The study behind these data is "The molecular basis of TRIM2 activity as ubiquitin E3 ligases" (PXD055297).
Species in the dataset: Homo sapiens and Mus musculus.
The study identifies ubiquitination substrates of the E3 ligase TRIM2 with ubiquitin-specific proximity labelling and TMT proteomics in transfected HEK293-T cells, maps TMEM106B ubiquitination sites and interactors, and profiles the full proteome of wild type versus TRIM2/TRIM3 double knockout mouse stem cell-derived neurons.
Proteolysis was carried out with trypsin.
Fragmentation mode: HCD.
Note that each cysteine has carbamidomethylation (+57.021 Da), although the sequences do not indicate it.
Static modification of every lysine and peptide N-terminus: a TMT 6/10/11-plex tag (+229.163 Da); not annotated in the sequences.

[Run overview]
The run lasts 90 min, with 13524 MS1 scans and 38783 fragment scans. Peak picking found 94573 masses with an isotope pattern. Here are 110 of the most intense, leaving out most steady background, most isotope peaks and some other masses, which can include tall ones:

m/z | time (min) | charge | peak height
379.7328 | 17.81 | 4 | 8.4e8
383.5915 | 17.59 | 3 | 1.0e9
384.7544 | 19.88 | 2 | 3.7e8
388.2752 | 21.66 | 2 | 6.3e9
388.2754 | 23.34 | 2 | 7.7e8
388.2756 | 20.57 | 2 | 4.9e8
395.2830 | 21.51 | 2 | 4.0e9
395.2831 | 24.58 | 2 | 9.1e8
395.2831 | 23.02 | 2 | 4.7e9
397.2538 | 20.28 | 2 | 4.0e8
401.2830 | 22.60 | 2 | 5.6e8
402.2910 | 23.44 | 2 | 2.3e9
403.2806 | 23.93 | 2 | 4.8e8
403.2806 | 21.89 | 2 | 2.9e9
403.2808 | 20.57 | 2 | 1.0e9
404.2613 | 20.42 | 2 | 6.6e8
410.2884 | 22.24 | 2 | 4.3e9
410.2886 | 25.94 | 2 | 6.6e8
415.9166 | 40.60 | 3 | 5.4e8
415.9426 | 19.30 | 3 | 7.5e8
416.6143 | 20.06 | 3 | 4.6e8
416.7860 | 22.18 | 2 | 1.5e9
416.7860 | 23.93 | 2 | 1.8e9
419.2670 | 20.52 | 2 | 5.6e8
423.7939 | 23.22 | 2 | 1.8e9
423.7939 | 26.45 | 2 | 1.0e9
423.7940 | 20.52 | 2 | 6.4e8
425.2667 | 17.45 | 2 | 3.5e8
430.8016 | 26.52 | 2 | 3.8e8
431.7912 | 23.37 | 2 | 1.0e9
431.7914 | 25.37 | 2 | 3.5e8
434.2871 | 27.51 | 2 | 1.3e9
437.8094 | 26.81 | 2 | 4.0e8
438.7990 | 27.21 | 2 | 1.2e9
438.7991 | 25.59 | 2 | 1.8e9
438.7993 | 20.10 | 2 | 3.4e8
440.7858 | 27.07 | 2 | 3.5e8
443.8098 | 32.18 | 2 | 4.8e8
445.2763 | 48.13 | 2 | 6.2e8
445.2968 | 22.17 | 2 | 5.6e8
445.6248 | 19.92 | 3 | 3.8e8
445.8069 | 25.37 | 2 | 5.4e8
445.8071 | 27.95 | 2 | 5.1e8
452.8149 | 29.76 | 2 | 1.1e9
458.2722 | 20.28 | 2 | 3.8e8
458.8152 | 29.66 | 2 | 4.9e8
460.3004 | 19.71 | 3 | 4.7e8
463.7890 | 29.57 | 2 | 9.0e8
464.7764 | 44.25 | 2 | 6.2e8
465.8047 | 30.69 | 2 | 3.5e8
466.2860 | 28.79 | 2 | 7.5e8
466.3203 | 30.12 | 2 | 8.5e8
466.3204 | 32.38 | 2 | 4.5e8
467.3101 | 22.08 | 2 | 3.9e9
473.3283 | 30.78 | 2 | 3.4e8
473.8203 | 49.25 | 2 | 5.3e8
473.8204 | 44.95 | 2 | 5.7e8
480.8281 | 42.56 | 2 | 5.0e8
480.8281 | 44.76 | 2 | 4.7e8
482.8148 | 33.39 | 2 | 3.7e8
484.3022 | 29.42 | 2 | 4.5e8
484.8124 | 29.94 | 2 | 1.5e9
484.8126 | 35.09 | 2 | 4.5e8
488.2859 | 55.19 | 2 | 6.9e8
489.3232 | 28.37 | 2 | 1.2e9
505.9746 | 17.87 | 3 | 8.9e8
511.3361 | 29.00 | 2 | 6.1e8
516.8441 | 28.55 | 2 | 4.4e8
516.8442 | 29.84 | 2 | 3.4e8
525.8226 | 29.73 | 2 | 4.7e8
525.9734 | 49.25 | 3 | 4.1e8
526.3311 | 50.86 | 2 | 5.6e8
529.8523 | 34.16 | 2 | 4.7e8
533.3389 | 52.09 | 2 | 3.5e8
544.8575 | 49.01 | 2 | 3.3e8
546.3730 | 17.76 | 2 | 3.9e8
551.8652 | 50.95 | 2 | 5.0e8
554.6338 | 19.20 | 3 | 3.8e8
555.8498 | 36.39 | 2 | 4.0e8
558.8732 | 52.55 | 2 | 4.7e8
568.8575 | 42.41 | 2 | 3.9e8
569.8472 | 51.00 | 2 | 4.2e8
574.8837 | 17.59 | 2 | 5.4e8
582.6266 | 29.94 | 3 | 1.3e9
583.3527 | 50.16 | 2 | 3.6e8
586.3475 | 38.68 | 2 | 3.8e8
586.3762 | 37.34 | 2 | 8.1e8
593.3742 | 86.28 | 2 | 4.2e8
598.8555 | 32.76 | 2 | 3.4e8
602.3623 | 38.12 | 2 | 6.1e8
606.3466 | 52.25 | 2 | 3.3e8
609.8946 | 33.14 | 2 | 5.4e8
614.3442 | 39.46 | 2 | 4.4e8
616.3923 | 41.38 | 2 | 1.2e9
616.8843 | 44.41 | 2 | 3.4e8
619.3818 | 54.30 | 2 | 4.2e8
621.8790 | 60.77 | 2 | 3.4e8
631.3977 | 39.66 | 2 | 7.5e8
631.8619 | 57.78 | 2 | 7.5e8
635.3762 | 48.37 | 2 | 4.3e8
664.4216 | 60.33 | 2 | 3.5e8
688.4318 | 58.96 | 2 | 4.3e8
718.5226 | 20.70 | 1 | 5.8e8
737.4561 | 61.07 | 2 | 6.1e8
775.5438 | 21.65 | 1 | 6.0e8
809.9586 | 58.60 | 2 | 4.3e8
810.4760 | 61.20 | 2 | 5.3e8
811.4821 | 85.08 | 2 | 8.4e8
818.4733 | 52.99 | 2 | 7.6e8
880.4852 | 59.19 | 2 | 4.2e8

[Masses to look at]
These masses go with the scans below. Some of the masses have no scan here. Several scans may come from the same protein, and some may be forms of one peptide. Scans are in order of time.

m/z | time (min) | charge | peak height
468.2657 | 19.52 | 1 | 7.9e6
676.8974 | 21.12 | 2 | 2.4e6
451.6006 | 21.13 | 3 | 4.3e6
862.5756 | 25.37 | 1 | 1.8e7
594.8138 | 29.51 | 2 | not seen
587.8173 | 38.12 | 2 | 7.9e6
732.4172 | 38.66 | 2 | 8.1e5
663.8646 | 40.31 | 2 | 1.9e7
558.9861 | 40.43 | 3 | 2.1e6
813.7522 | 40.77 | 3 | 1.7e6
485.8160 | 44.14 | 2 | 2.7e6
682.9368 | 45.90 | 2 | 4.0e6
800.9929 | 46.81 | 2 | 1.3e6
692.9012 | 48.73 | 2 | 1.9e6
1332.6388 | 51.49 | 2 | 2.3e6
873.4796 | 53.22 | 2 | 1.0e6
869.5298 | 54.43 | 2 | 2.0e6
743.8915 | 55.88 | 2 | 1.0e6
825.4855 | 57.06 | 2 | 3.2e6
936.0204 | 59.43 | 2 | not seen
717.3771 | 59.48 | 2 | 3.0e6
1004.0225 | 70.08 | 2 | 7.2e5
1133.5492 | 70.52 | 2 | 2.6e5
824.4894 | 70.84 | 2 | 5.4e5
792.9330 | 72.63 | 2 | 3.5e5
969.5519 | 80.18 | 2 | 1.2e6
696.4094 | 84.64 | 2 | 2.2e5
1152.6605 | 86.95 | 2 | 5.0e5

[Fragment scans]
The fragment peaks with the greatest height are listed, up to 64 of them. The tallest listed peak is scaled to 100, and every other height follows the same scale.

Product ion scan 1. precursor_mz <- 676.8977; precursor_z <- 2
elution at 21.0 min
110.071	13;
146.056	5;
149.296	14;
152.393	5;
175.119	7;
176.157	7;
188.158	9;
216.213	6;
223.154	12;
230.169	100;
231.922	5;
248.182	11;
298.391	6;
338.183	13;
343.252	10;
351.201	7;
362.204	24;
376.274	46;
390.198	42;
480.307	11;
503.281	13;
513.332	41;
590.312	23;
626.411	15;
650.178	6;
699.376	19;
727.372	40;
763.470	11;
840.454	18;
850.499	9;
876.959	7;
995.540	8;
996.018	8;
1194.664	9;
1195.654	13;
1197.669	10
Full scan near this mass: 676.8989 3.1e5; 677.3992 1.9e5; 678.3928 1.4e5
Peptide: CISHLHK [near certain]
Source protein: Scaffold attachment factor B1 (Safb, D3YXK2)
Identified fragments:
110.071: imm(H)
230.169: tag ion
362.204: a1
376.274: y1
390.198: b1
503.281: b2
513.332: y2
590.312: b3
626.411: y3
699.376: a4
727.372: b4
763.470: y4
840.454: b5
850.499: y5

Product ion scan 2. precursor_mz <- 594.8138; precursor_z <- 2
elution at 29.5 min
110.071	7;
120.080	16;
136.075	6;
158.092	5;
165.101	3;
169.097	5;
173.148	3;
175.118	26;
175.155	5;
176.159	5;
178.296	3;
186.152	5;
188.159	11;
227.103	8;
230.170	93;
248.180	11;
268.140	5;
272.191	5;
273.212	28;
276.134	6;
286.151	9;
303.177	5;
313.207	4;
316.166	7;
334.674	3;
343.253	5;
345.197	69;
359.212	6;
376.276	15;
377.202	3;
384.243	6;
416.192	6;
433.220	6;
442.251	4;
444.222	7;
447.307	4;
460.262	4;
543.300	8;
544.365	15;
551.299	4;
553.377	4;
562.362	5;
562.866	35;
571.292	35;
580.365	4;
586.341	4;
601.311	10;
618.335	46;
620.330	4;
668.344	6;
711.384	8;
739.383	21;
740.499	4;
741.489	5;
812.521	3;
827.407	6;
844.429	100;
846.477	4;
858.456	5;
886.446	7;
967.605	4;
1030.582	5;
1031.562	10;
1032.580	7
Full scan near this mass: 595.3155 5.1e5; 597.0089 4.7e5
Peptide: DPEPAFQR [near certain]
Source protein: SLIT-ROBO Rho GTPase-activating protein 2 (Srgap2, Q91Z67)
Identified fragments:
120.080: imm(F)
158.092: y1-NH3
169.097: int(PA)
175.118: y1
227.103: int(PE)
230.170: tag ion
276.134: int(FQ)
286.151: y2-NH3
303.177: y2
316.166: int(PAF)
345.197: b1
433.220: y3-NH3
442.251: b2
444.222: int(PAFQ)
543.300: a3
571.292: b3
601.311: y5-NH3
618.335: y5
668.344: b4
711.384: a5
739.383: b5
827.407: y7-NH3
844.429: y7
858.456: a6
886.446: b6

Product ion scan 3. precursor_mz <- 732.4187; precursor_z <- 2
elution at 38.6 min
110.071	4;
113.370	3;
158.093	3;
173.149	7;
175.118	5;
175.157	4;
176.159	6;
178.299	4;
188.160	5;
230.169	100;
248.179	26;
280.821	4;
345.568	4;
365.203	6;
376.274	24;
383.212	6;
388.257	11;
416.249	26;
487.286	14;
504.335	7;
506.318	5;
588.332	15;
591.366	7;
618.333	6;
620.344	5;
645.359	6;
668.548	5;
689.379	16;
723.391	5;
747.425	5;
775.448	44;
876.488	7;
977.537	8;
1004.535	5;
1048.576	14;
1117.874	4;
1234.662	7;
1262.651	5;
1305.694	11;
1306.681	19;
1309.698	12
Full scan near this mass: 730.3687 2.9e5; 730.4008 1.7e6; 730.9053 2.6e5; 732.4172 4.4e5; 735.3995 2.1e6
Peptide: WATTPSSQK [near certain]
Source protein: Cytotoxic granule associated RNA binding protein TIA1 (Tia1, P52912) (or a close relative)
Identified fragments:
230.169: tag ion
376.274: y1
388.257: a1
416.249: b1
487.286: b2
504.335: y2
588.332: b3
591.366: y3
689.379: b4
775.448: y5
876.488: y6
977.537: y7
1048.576: y8

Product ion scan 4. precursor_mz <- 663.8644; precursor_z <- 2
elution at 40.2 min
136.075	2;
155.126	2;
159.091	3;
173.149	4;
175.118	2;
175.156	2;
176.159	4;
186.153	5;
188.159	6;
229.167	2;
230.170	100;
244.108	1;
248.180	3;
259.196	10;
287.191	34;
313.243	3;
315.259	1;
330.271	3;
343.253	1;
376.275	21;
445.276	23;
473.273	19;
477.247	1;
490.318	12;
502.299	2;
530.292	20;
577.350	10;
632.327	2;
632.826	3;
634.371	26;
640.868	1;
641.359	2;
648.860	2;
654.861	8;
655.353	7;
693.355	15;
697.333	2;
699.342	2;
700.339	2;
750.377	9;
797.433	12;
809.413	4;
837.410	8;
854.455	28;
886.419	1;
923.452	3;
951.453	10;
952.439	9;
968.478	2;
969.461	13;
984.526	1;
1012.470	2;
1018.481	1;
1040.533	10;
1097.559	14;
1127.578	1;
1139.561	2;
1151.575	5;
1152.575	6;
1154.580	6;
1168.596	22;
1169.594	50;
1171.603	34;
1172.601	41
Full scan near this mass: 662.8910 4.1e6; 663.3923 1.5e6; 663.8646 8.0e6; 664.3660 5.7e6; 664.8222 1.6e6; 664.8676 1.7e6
Peptide: GWGYGSNK [near certain]
Source protein: Scaffold attachment factor B1 (Safb, D3YXK2)
Identified fragments:
136.075: imm(Y)
159.091: imm(W)
230.170: tag ion
244.108: int(WG)
259.196: a1
287.191: b1
376.275: y1
445.276: a2
473.273: b2
490.318: y2
502.299: a3
530.292: b3
577.350: y3
634.371: y4
654.861: p-H2O++
655.353: p-NH3++
693.355: b4
750.377: b5
797.433: y5
809.413: a6
837.410: b6
854.455: y6
923.452: a7
951.453: b7
1040.533: y7

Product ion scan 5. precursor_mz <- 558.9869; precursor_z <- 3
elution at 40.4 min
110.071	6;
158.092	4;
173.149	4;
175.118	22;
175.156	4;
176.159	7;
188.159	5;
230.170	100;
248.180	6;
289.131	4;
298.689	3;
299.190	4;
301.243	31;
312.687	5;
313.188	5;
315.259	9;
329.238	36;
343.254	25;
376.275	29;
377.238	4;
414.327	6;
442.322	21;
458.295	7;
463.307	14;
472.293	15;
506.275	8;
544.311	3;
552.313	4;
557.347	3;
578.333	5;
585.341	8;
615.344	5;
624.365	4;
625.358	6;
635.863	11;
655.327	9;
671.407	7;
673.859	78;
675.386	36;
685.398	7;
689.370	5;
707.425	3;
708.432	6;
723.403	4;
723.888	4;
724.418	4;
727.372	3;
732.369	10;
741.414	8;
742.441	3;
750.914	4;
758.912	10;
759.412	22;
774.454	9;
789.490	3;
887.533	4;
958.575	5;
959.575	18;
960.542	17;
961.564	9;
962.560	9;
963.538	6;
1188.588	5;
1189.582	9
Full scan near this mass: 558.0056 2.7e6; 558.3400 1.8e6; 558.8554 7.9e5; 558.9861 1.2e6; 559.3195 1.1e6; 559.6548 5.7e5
Peptide: VPCKPETVMR [near certain]
Source protein: Serine beta-lactamase-like protein LACTB, mitochondrial (Lactb, Q9EP89)
Identified fragments:
158.092: y1-NH3
175.118: y1
230.170: tag ion
289.131: y2-NH3
301.243: a1
329.238: b1
472.293: b4++
506.275: y4
585.341: b6++
615.344: int(PCK)
635.863: b7++
673.859: y9++
685.398: b8++
732.369: y6
750.914: b9++

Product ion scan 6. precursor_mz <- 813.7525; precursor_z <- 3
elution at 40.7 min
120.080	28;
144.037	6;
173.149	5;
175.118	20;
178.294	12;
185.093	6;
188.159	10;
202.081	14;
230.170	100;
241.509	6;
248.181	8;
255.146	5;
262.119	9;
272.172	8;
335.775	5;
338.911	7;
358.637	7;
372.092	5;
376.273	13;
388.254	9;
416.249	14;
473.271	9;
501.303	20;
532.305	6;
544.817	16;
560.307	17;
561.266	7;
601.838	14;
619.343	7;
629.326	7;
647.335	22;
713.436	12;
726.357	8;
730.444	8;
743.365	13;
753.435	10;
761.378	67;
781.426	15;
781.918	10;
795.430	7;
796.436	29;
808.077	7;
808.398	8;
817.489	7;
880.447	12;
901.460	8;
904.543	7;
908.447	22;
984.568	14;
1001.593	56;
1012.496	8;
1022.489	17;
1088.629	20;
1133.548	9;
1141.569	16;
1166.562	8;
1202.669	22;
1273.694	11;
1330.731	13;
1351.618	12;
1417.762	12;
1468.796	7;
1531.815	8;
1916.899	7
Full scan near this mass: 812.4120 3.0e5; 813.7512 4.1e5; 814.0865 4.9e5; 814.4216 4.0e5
Peptide: WGSSNFNSGANSPSSTKPR [near certain]
Source protein: Isoform 3 of Heparan-sulfate 6-O-sulfotransferase 2 (Hs6st2, Q80UW0-3)
Identified fragments:
120.080: imm(F)
175.118: y1
185.093: int(SP)
202.081: int(SN)
230.170: tag ion
255.146: y2-NH3
262.119: int(NF)
272.172: y2
388.254: a1
416.249: b1
473.271: b2
501.303: y7++
532.305: a3
544.817: y8++
560.307: b3
601.838: y9++
619.343: a4
629.326: b4-H2O
647.335: b4
743.365: b5-H2O
761.378: b5
808.077: p-NH3+++
880.447: a6
904.543: y6
908.447: b6
984.568: y7-NH3
1001.593: y7
1012.496: y18++
1022.489: b7
1088.629: y8
1202.669: y9
1273.694: y10
1330.731: y11
1351.618: b11
1417.762: y12
1531.815: y13

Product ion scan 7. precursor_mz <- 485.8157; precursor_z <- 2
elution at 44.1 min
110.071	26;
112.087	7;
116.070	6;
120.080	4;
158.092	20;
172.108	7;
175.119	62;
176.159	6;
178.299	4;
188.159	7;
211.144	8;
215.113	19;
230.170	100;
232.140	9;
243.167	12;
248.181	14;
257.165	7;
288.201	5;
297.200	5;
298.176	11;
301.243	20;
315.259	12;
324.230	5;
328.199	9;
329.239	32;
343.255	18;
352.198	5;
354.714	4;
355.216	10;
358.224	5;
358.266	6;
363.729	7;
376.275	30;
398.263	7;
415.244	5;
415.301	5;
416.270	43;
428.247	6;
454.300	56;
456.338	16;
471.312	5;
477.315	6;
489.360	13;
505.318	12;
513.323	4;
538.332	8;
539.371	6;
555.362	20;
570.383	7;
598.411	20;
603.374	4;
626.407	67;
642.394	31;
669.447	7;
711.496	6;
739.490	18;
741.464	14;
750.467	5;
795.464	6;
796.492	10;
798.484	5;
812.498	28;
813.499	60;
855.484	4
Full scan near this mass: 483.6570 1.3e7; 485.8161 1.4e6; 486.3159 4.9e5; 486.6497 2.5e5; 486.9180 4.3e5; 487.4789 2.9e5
Peptide: VSPLIGR [very likely]
Source protein: Sideroflexin-1 (Sfxn1, Q99JR1)
Identified fragments:
112.087: imm(R-NH3)
158.092: y1-NH3
175.119: y1
215.113: y2-NH3
230.170: tag ion
232.140: y2
298.176: int(SPL)
301.243: a1
324.230: int(PLI)
328.199: y3-NH3
329.239: b1
398.263: b2-H2O
416.270: b2
513.323: b3
538.332: y5-NH3
555.362: y5
598.411: a4
626.407: b4
642.394: y6
711.496: a5
739.490: b5

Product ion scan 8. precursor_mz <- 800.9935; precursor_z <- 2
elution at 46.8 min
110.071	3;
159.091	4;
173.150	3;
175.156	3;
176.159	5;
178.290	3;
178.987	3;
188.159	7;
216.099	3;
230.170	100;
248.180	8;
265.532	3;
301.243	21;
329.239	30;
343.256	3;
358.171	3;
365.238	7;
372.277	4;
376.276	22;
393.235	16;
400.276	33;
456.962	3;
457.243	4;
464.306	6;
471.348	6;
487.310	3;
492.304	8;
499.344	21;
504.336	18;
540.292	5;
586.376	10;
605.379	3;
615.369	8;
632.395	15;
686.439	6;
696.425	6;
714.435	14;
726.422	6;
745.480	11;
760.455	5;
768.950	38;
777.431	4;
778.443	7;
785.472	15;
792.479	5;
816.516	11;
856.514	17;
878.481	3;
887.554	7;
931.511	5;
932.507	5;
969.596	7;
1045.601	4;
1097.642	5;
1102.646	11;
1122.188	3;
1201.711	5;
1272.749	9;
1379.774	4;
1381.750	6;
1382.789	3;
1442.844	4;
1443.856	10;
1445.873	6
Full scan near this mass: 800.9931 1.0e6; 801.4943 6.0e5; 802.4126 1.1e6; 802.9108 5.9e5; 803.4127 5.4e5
Peptide: VAVSQAALQQK [near certain]
Source protein: Protein WWC2 (Wwc2, Q6NXJ0)
Identified fragments:
216.099: int(SQ)
230.170: tag ion
301.243: a1
329.239: b1
358.171: int(SQAA)
372.277: a2
376.276: y1
400.276: b2
471.348: a3
487.310: y2-NH3
499.344: b3
504.336: y2
586.376: b4
615.369: y3-NH3
632.395: y3
686.439: a5
696.425: b5-H2O
714.435: b5
745.480: y4
785.472: b6
792.479: p-NH3++
816.516: y5
856.514: b7
887.554: y6
969.596: b8
1102.646: y8
1201.711: y9
1272.749: y10

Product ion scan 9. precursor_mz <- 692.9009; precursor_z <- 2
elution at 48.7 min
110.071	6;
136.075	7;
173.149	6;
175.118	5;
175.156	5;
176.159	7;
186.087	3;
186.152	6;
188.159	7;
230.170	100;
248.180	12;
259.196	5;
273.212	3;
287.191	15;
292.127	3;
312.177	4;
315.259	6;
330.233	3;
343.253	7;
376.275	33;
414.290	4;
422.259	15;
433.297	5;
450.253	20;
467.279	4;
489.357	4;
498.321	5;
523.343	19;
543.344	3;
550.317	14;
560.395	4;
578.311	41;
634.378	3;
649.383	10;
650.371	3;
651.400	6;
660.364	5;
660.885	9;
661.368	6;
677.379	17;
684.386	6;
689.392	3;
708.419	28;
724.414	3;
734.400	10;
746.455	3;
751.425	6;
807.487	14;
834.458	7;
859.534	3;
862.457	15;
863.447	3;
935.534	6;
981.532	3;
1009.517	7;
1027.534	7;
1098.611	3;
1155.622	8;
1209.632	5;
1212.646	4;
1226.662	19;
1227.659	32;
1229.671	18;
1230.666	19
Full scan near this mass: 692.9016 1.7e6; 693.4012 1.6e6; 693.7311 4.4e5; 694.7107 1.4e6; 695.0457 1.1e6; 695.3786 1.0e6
Peptide: GYQVGQFK [near certain]
Source protein: Serine beta-lactamase-like protein LACTB, mitochondrial (Lactb, Q9EP89)
Identified fragments:
136.075: imm(Y)
186.087: int(GQ)
230.170: tag ion
259.196: a1
287.191: b1
292.127: int(YQ)
376.275: y1
422.259: a2
450.253: b2
523.343: y2
550.317: a3
578.311: b3
634.378: y3-NH3
649.383: a4
651.400: y3
677.379: b4
684.386: p-NH3++
708.419: y4
734.400: b5
807.487: y5
834.458: a6
862.457: b6
981.532: a7
1009.517: b7
1098.611: y7

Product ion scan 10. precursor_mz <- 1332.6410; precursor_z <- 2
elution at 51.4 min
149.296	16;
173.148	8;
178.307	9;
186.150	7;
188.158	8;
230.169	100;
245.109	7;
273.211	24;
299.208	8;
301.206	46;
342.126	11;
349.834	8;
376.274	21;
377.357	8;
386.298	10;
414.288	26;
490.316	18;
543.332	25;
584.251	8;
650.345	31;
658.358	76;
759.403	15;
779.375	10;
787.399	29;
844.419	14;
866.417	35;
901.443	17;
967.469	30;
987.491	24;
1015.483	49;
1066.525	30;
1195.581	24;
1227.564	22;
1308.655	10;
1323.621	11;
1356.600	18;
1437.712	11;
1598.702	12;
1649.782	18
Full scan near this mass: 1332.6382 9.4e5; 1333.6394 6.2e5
Peptide: AIEDEGGNPDEIEVTSECNK [near certain]
Source protein: Scaffold attachment factor B1 (Safb, D3YXK2)
Identified fragments:
230.169: tag ion
273.211: a1
301.206: b1
342.126: int(PDE)
376.274: y1
386.298: a2
414.288: b2
490.316: y2
543.332: b3
584.251: int(PDEIE)
650.345: y3
658.358: b4
759.403: a5
787.399: b5
844.419: b6
866.417: y5
901.443: b7
967.469: y6
987.491: a8
1015.483: b8
1195.581: y8
1227.564: b10
1308.655: y9
1323.621: p-H2O++
1356.600: b11
1437.712: y10
1649.782: y12

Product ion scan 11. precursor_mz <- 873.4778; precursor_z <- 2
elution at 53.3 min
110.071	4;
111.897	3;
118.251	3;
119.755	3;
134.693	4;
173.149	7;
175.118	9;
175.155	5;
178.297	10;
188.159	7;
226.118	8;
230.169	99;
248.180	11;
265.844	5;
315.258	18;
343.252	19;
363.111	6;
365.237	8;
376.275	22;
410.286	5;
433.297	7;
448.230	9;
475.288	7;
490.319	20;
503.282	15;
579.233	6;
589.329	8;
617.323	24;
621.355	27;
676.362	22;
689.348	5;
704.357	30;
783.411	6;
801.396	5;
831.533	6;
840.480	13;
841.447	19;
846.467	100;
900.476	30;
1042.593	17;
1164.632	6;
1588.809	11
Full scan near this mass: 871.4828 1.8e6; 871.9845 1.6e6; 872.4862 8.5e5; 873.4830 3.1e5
Peptide: LCNSPVPQMGGK [near certain]
Source protein: Thrombospondin-2 (Thbs2, Q03350)
Identified fragments:
226.118: int(PQ)
230.169: tag ion
315.258: a1
343.252: b1
376.275: y1
433.297: y2
475.288: a2
490.319: y3
503.282: b2
589.329: a3
617.323: b3
621.355: y4
676.362: a4
704.357: b4
846.467: y6
900.476: b6
1042.593: y8

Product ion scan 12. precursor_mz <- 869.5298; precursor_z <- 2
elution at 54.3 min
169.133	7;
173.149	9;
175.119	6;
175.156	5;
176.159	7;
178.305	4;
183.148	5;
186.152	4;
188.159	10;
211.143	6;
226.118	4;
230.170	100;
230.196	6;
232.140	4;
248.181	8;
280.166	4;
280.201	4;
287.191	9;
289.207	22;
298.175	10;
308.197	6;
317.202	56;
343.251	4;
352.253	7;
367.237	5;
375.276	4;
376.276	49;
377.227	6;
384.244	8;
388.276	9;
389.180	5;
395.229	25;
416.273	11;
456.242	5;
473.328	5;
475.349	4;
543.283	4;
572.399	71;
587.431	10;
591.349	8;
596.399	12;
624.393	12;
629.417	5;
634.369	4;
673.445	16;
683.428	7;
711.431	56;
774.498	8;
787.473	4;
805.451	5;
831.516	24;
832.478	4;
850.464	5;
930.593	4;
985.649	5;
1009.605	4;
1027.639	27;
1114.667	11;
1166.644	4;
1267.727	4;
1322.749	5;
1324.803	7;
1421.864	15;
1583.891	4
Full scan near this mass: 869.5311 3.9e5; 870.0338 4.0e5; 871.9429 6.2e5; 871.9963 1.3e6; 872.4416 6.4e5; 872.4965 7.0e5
Peptide: SPPLSPVGTTPVK [near certain]
Source protein: Ashwin (Q922M7) (or a close relative)
Identified fragments:
183.148: int(PL-CO)
211.143: int(PL)
230.170: tag ion
280.166: int(PLS-H2O)
289.207: a1
298.175: int(PLS)
308.197: int(PPL)
317.202: b1
376.276: y1
395.229: int(PPLS)
475.349: y2
572.399: y3
591.349: int(PPLSPV)
596.399: a4
624.393: b4
673.445: y4
683.428: a5
711.431: b5
774.498: y5
831.516: y6
930.593: y7
1027.639: y8
1114.667: y9
1324.803: y11
1421.864: y12

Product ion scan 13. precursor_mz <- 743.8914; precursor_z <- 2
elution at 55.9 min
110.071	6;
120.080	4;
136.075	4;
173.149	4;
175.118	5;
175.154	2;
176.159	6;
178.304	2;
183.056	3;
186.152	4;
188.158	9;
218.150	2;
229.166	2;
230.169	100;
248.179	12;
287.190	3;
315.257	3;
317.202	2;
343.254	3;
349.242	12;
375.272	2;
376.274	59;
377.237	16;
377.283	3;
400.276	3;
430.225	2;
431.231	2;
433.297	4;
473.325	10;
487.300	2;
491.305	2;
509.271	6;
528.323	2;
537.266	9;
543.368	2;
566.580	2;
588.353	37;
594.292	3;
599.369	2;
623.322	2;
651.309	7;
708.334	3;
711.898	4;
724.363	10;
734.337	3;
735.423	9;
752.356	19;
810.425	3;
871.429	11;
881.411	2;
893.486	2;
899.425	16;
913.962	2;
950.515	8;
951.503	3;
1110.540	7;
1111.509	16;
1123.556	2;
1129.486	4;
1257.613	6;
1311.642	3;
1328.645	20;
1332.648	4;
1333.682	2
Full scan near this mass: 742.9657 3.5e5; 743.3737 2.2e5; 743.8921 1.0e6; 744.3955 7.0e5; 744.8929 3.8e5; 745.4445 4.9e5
Peptide: FCGGTFPDK [near certain]
Source protein: Ras-related protein Rab-33A (Rab33a, P97950)
Identified fragments:
120.080: imm(F)
230.169: tag ion
349.242: a1
376.274: y1
377.237: b1
491.305: y2
509.271: a2
537.266: b2
588.353: y3
594.292: b3
651.309: b4
724.363: a5
735.423: y4
752.356: b5
871.429: a6
881.411: b6-H2O
893.486: y6
899.425: b6
950.515: y7
1110.540: y8
1111.509: b8

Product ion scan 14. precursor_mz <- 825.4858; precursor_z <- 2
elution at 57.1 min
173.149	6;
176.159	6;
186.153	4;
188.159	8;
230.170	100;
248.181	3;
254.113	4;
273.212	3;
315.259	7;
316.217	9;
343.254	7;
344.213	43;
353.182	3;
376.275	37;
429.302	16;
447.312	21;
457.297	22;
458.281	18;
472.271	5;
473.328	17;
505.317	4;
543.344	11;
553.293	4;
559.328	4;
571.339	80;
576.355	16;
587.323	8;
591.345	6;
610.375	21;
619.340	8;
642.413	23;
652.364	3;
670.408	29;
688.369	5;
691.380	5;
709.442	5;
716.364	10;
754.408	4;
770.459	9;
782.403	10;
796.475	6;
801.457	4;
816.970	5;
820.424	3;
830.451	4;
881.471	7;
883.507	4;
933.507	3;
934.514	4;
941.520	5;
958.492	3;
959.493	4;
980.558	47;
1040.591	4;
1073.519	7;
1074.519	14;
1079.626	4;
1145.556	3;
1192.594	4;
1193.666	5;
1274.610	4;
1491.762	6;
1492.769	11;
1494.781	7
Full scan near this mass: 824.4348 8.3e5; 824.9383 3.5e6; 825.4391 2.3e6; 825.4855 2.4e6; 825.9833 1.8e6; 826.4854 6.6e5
Peptide: NINVPSSVYAK [near certain]
Source protein: Cyclin-Y (Ccny, Q8BGU5)
Identified fragments:
230.170: tag ion
316.217: a1
344.213: b1
376.275: y1
429.302: a2
447.312: y2
457.297: b2
543.344: a3
571.339: b3
610.375: y3
642.413: a4
670.408: b4
709.442: y4
796.475: y5
816.970: p-NH3++
883.507: y6
941.520: b7
980.558: y7
1040.591: b8
1079.626: y8
1193.666: y9

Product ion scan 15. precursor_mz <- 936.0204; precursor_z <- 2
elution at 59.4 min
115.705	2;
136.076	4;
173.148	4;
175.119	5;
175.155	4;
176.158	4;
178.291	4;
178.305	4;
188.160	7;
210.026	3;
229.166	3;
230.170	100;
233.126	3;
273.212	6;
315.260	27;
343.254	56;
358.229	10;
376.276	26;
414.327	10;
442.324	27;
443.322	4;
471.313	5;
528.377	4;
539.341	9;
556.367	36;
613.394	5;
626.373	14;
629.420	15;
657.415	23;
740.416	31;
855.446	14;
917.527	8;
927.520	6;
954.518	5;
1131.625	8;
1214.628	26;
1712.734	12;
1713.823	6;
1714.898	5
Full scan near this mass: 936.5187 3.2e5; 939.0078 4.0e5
Peptide: LVNTPYVDNSYK [near certain]
Source protein: Serine beta-lactamase-like protein LACTB, mitochondrial (Lactb, Q9EP89)
Identified fragments:
136.076: imm(Y)
230.170: tag ion
315.260: a1
343.254: b1
376.276: y1
414.327: a2
442.324: b2
528.377: a3
539.341: y2
556.367: b3
626.373: y3
629.420: a4
657.415: b4
740.416: y4
855.446: y5
917.527: b6
954.518: y6
1131.625: b8
1214.628: y8

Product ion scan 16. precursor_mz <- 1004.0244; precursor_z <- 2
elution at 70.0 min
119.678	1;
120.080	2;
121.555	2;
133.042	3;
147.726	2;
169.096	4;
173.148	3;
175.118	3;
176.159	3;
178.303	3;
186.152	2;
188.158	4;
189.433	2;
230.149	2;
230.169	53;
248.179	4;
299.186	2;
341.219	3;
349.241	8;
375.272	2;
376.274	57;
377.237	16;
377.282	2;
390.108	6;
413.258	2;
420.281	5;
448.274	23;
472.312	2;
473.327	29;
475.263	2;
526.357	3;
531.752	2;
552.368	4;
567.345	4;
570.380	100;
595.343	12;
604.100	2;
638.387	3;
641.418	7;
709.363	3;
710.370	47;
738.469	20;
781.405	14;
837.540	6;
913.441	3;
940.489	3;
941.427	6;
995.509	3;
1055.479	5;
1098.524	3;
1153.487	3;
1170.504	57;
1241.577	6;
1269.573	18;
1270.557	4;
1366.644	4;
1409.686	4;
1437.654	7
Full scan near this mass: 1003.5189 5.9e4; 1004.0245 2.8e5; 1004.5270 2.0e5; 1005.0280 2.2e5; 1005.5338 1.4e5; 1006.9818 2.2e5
Peptide: FAFDACNDVPAPPK [near certain]
Source protein: Scaffold attachment factor B1 (Safb, D3YXK2) (or a close relative)
Identified fragments:
120.080: imm(F)
133.042: imm(C(cam))
169.096: int(PA)
230.169: tag ion
349.241: a1
376.274: y1
377.237: b1
390.108: int(CND)
420.281: a2
448.274: b2
473.327: y2
552.368: y3-H2O
567.345: a3
570.380: y3
595.343: b3
641.418: y4
710.370: b4
738.469: y5
781.405: b5
837.540: y6
995.509: p-NH3++
1055.479: b7
1153.487: b8-NH3
1170.504: b8
1241.577: a9
1269.573: b9
1437.654: b11

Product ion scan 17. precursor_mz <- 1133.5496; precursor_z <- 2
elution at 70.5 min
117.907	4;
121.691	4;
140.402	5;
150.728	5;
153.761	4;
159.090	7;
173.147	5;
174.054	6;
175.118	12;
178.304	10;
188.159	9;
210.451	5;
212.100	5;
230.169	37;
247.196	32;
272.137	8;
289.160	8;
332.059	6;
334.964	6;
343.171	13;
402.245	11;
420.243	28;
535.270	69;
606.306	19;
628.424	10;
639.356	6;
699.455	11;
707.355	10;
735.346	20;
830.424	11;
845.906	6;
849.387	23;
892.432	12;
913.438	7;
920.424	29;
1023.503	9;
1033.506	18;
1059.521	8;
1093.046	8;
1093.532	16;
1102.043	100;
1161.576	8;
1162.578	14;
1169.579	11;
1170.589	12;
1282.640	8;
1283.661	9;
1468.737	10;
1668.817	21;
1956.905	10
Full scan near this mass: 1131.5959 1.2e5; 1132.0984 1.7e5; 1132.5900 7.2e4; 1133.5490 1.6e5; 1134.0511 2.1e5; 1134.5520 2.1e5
Peptide: W[Trp->Kynurenin]DAENAIQQM[Oxidation]GGQWLGGR [very likely]
Source protein: Cytotoxic granule associated RNA binding protein TIA1 (Tia1, P52912)
Identified fragments:
159.090: imm(W)
175.118: y1
230.169: tag ion
272.137: y3-NH3
289.160: y3
402.245: y4
420.243: b1
535.270: b2
606.306: b3
707.355: a4
735.346: b4
830.424: y8
849.387: b5
892.432: a6
920.424: b6
1033.506: b7
1161.576: b8
1169.579: y11-CH4SO
1170.589: y11-CH4SO isotope

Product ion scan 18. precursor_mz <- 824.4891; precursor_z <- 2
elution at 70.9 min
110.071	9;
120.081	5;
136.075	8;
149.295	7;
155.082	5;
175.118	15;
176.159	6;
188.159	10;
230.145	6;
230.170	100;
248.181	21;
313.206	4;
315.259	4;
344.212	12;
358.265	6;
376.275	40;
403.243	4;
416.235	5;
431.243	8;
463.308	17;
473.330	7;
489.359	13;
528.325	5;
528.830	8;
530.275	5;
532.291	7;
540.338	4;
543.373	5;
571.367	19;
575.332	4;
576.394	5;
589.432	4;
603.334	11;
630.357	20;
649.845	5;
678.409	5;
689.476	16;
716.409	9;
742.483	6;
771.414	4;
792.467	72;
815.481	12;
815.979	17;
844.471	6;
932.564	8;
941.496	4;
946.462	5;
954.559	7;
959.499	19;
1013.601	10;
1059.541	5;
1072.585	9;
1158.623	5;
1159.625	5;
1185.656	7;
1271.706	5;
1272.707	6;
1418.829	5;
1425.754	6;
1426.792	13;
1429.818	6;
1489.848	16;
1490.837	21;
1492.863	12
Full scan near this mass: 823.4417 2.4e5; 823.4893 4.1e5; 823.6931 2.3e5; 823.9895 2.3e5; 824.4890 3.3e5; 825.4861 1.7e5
Peptide: IMELQDILSK [near certain]
Source protein: Protein kinase C-binding protein NELL2 (Nell2, Q61220)
Identified fragments:
230.170: tag ion
315.259: a1
358.265: y1-H2O
376.275: y1
463.308: y2
575.332: a3
576.394: y3
603.334: b3
689.476: y4
716.409: b4
815.481: p-H2O++
815.979: p-NH3++
844.471: b5
932.564: y6
941.496: b6-H2O
959.499: b6
1072.585: b7
1185.656: b8
1272.707: b9

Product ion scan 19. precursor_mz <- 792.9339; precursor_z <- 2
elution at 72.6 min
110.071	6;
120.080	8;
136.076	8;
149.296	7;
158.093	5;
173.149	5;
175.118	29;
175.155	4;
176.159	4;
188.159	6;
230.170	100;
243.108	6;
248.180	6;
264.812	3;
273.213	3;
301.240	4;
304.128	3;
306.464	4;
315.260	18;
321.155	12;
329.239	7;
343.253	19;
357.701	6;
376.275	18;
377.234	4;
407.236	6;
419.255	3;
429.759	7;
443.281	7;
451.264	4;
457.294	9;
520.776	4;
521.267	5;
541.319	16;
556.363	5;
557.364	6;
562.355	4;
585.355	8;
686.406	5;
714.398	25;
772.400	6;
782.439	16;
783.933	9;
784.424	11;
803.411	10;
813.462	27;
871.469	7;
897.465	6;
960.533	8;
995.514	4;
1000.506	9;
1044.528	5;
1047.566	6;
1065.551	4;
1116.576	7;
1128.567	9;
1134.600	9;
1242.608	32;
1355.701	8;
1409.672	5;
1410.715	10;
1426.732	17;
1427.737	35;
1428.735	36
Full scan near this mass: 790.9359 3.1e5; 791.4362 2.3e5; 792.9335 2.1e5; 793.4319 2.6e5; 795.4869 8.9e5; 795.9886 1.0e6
Peptide: INQEVFSSLYR [near certain]
Source protein: Kinetochore-associated protein NSL1 homolog (Nsl1, Q8K305)
Identified fragments:
120.080: imm(F)
136.076: imm(Y)
158.093: y1-NH3
175.118: y1
230.170: tag ion
243.108: int(NQ)
315.260: a1
321.155: y2-NH3
343.253: b1
451.264: y3
457.294: b2
521.267: y4-NH3
557.364: a3
585.355: b3
686.406: a4
714.398: b4
772.400: y6
784.424: p-NH3++
813.462: b5
871.469: y7
960.533: b6
1000.506: y8
1047.566: b7
1116.576: b8-H2O
1128.567: y9
1134.600: b8
1242.608: y10

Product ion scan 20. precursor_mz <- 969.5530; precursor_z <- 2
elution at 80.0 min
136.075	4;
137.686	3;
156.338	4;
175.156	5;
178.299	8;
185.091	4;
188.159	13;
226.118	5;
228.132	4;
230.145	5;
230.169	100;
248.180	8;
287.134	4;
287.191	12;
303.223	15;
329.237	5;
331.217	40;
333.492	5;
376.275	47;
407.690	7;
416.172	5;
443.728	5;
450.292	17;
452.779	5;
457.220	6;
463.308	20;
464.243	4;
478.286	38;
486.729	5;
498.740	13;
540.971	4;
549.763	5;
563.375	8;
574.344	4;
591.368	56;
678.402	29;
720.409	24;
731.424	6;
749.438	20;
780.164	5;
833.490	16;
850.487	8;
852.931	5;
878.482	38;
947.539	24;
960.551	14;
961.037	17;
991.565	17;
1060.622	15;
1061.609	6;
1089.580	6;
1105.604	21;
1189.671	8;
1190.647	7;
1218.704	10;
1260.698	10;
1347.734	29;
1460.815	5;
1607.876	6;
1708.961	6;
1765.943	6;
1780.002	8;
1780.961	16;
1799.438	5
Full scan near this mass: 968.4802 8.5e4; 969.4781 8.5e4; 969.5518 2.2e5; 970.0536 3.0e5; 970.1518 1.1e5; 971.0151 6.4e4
Peptide: TFLSAELNLEQSK [near certain]
Source protein: SLIT-ROBO Rho GTPase-activating protein 2 (Srgap2, Q91Z67) (or a close relative)
Identified fragments:
228.132: int(LN)
230.169: tag ion
303.223: a1
331.217: b1
376.275: y1
450.292: a2
463.308: y2
478.286: b2
563.375: a3
574.344: y3-NH3
591.368: b3
678.402: b4
720.409: y4
731.424: b5-H2O
749.438: b5
833.490: y5
850.487: a6
878.482: b6
947.539: y6
960.551: p-H2O++
961.037: p-NH3++
991.565: b7
1060.622: y7
1105.604: b8
1189.671: y8
1260.698: y9
1347.734: b10
1460.815: y11
1607.876: y12

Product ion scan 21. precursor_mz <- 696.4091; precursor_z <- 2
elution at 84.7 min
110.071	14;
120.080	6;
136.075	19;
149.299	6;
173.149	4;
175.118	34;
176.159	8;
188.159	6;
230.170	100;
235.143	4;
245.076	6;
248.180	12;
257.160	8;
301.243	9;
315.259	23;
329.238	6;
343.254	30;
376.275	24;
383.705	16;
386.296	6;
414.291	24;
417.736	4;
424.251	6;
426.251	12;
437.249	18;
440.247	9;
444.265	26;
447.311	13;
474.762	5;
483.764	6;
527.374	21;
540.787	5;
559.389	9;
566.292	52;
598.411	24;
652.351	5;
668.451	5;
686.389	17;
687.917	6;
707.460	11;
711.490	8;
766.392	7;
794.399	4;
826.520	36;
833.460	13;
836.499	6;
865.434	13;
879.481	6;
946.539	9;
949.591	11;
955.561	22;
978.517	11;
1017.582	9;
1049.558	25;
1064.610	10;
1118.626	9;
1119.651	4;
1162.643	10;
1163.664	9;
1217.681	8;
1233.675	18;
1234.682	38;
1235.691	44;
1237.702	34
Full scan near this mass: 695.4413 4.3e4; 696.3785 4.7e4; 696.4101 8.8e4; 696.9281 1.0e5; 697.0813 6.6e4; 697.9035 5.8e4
Peptide: LALALDEYVR [near certain]
Source protein: Protein WWC2 (Wwc2, Q6NXJ0)
Identified fragments:
136.075: imm(Y)
175.118: y1
230.170: tag ion
245.076: int(DE)
257.160: y2-NH3
315.259: a1
343.254: b1
386.296: a2
414.291: b2
437.249: y3
527.374: b3
566.292: y4
598.411: b4
711.490: b5
794.399: y6
826.520: b6
865.434: y7
955.561: b7
978.517: y8
1049.558: y9
1118.626: b8

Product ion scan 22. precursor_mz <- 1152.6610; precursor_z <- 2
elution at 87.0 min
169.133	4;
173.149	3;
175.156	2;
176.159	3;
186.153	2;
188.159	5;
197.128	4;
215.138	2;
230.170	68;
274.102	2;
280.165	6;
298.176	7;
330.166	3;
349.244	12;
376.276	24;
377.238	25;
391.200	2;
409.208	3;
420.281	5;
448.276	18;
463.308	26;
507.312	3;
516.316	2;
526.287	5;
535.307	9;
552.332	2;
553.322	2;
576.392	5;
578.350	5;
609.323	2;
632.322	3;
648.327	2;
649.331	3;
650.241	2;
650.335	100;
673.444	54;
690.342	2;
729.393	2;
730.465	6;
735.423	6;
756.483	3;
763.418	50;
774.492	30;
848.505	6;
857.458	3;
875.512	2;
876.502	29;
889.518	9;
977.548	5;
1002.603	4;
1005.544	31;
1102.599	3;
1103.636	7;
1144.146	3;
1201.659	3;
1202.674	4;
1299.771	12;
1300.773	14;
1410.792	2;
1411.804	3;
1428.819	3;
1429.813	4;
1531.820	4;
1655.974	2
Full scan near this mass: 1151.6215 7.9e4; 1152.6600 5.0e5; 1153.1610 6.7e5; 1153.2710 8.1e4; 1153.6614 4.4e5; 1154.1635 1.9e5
Peptide: FASDLIEPVTLDTPLSK [near certain]
Source protein: Telomere-associated protein RIF1 (Rif1, Q6PR54)
Identified fragments:
169.133: int(PV-CO)
197.128: int(PV)
215.138: int(TL)
230.170: tag ion
274.102: int(ASD)
280.165: int(PVT-H2O)
298.176: int(PVT)
330.166: int(TLD)
349.244: a1
376.276: y1
377.238: b1
420.281: a2
448.276: b2
463.308: y2
507.312: a3
526.287: int(PVTLD)
535.307: b3
552.332: y8++
576.392: y3
632.322: b4-H2O
650.335: b4
673.444: y4
735.423: a5
756.483: y5-H2O
763.418: b5
774.492: y5
848.505: a6
876.502: b6
889.518: y6
977.548: a7
1002.603: y7
1005.544: b7
1102.599: b8
1144.146: p-NH3++
1201.659: b9
1299.771: y10
1300.773: y10 isotope
1410.792: y11-H2O
1411.804: y11-H2O isotope
1428.819: y11
1429.813: y11 isotope

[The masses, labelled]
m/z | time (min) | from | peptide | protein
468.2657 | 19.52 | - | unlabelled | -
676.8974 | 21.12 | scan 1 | CISHLHK | Safb
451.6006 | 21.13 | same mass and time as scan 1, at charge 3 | CISHLHK | Safb
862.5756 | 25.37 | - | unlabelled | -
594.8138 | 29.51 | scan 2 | DPEPAFQR | Srgap2
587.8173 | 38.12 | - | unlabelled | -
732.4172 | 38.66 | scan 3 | WATTPSSQK | Tia1 (or a close relative)
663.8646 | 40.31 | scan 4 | GWGYGSNK | Safb
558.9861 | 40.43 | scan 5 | VPCKPETVMR | Lactb
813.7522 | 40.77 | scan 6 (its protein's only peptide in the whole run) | WGSSNFNSGANSPSSTKPR | Hs6st2 (rests on one peptide)
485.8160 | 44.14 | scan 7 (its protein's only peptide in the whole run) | VSPLIGR | Sfxn1 (rests on one peptide)
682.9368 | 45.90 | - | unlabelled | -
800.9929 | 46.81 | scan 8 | VAVSQAALQQK | Wwc2
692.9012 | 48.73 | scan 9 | GYQVGQFK | Lactb
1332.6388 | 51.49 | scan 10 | AIEDEGGNPDEIEVTSECNK | Safb
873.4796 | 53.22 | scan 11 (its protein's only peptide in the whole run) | LCNSPVPQMGGK | Thbs2 (rests on one peptide)
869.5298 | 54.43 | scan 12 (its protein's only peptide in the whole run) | SPPLSPVGTTPVK | Ashwin (Q922M7) (or a close relative) (rests on one peptide)
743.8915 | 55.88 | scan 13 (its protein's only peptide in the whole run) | FCGGTFPDK | Rab33a (rests on one peptide)
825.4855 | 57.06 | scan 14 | NINVPSSVYAK | Ccny
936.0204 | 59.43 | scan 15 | LVNTPYVDNSYK | Lactb
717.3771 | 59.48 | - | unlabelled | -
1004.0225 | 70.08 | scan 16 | FAFDACNDVPAPPK | Safb (or a close relative)
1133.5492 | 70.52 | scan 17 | W[Trp->Kynurenin]DAENAIQQM[Oxidation]GGQWLGGR | Tia1
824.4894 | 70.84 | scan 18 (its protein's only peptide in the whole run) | IMELQDILSK | Nell2 (rests on one peptide)
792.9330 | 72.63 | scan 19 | INQEVFSSLYR | Nsl1
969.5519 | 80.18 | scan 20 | TFLSAELNLEQSK | Srgap2 (or a close relative)
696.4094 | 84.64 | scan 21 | LALALDEYVR | Wwc2
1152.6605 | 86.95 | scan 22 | FASDLIEPVTLDTPLSK | Rif1

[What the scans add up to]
- Scans 1, 4, 10 and 16: 4 peptides of Scaffold attachment factor B1 (Safb, D3YXK2). These scans cover residues 64-83, 379-392, 485-491 and 819-826 of its 937 residues. 1 of the peptides could also come from a close relative.
- Scans 2 and 20: 2 peptides of SLIT-ROBO Rho GTPase-activating protein 2 (Srgap2, Q91Z67). These scans cover residues 294-306 and 1003-1010 of its 1071 residues. 1 of the peptides could also come from a close relative.
- Scans 3 and 17: 2 peptides of Cytotoxic granule associated RNA binding protein TIA1 (Tia1, P52912). These scans cover residues 80-88 and 158-175 of its 386 residues. 1 of the peptides could also come from a close relative.
- Scans 5, 9 and 15: 3 peptides of Serine beta-lactamase-like protein LACTB, mitochondrial (Lactb, Q9EP89). These scans cover residues 150-159, 387-398 and 421-428 of its 551 residues.
- Scans 8 and 21: 2 peptides of Protein WWC2 (Wwc2, Q6NXJ0). These scans cover residues 125-134 and 771-781 of its 1187 residues.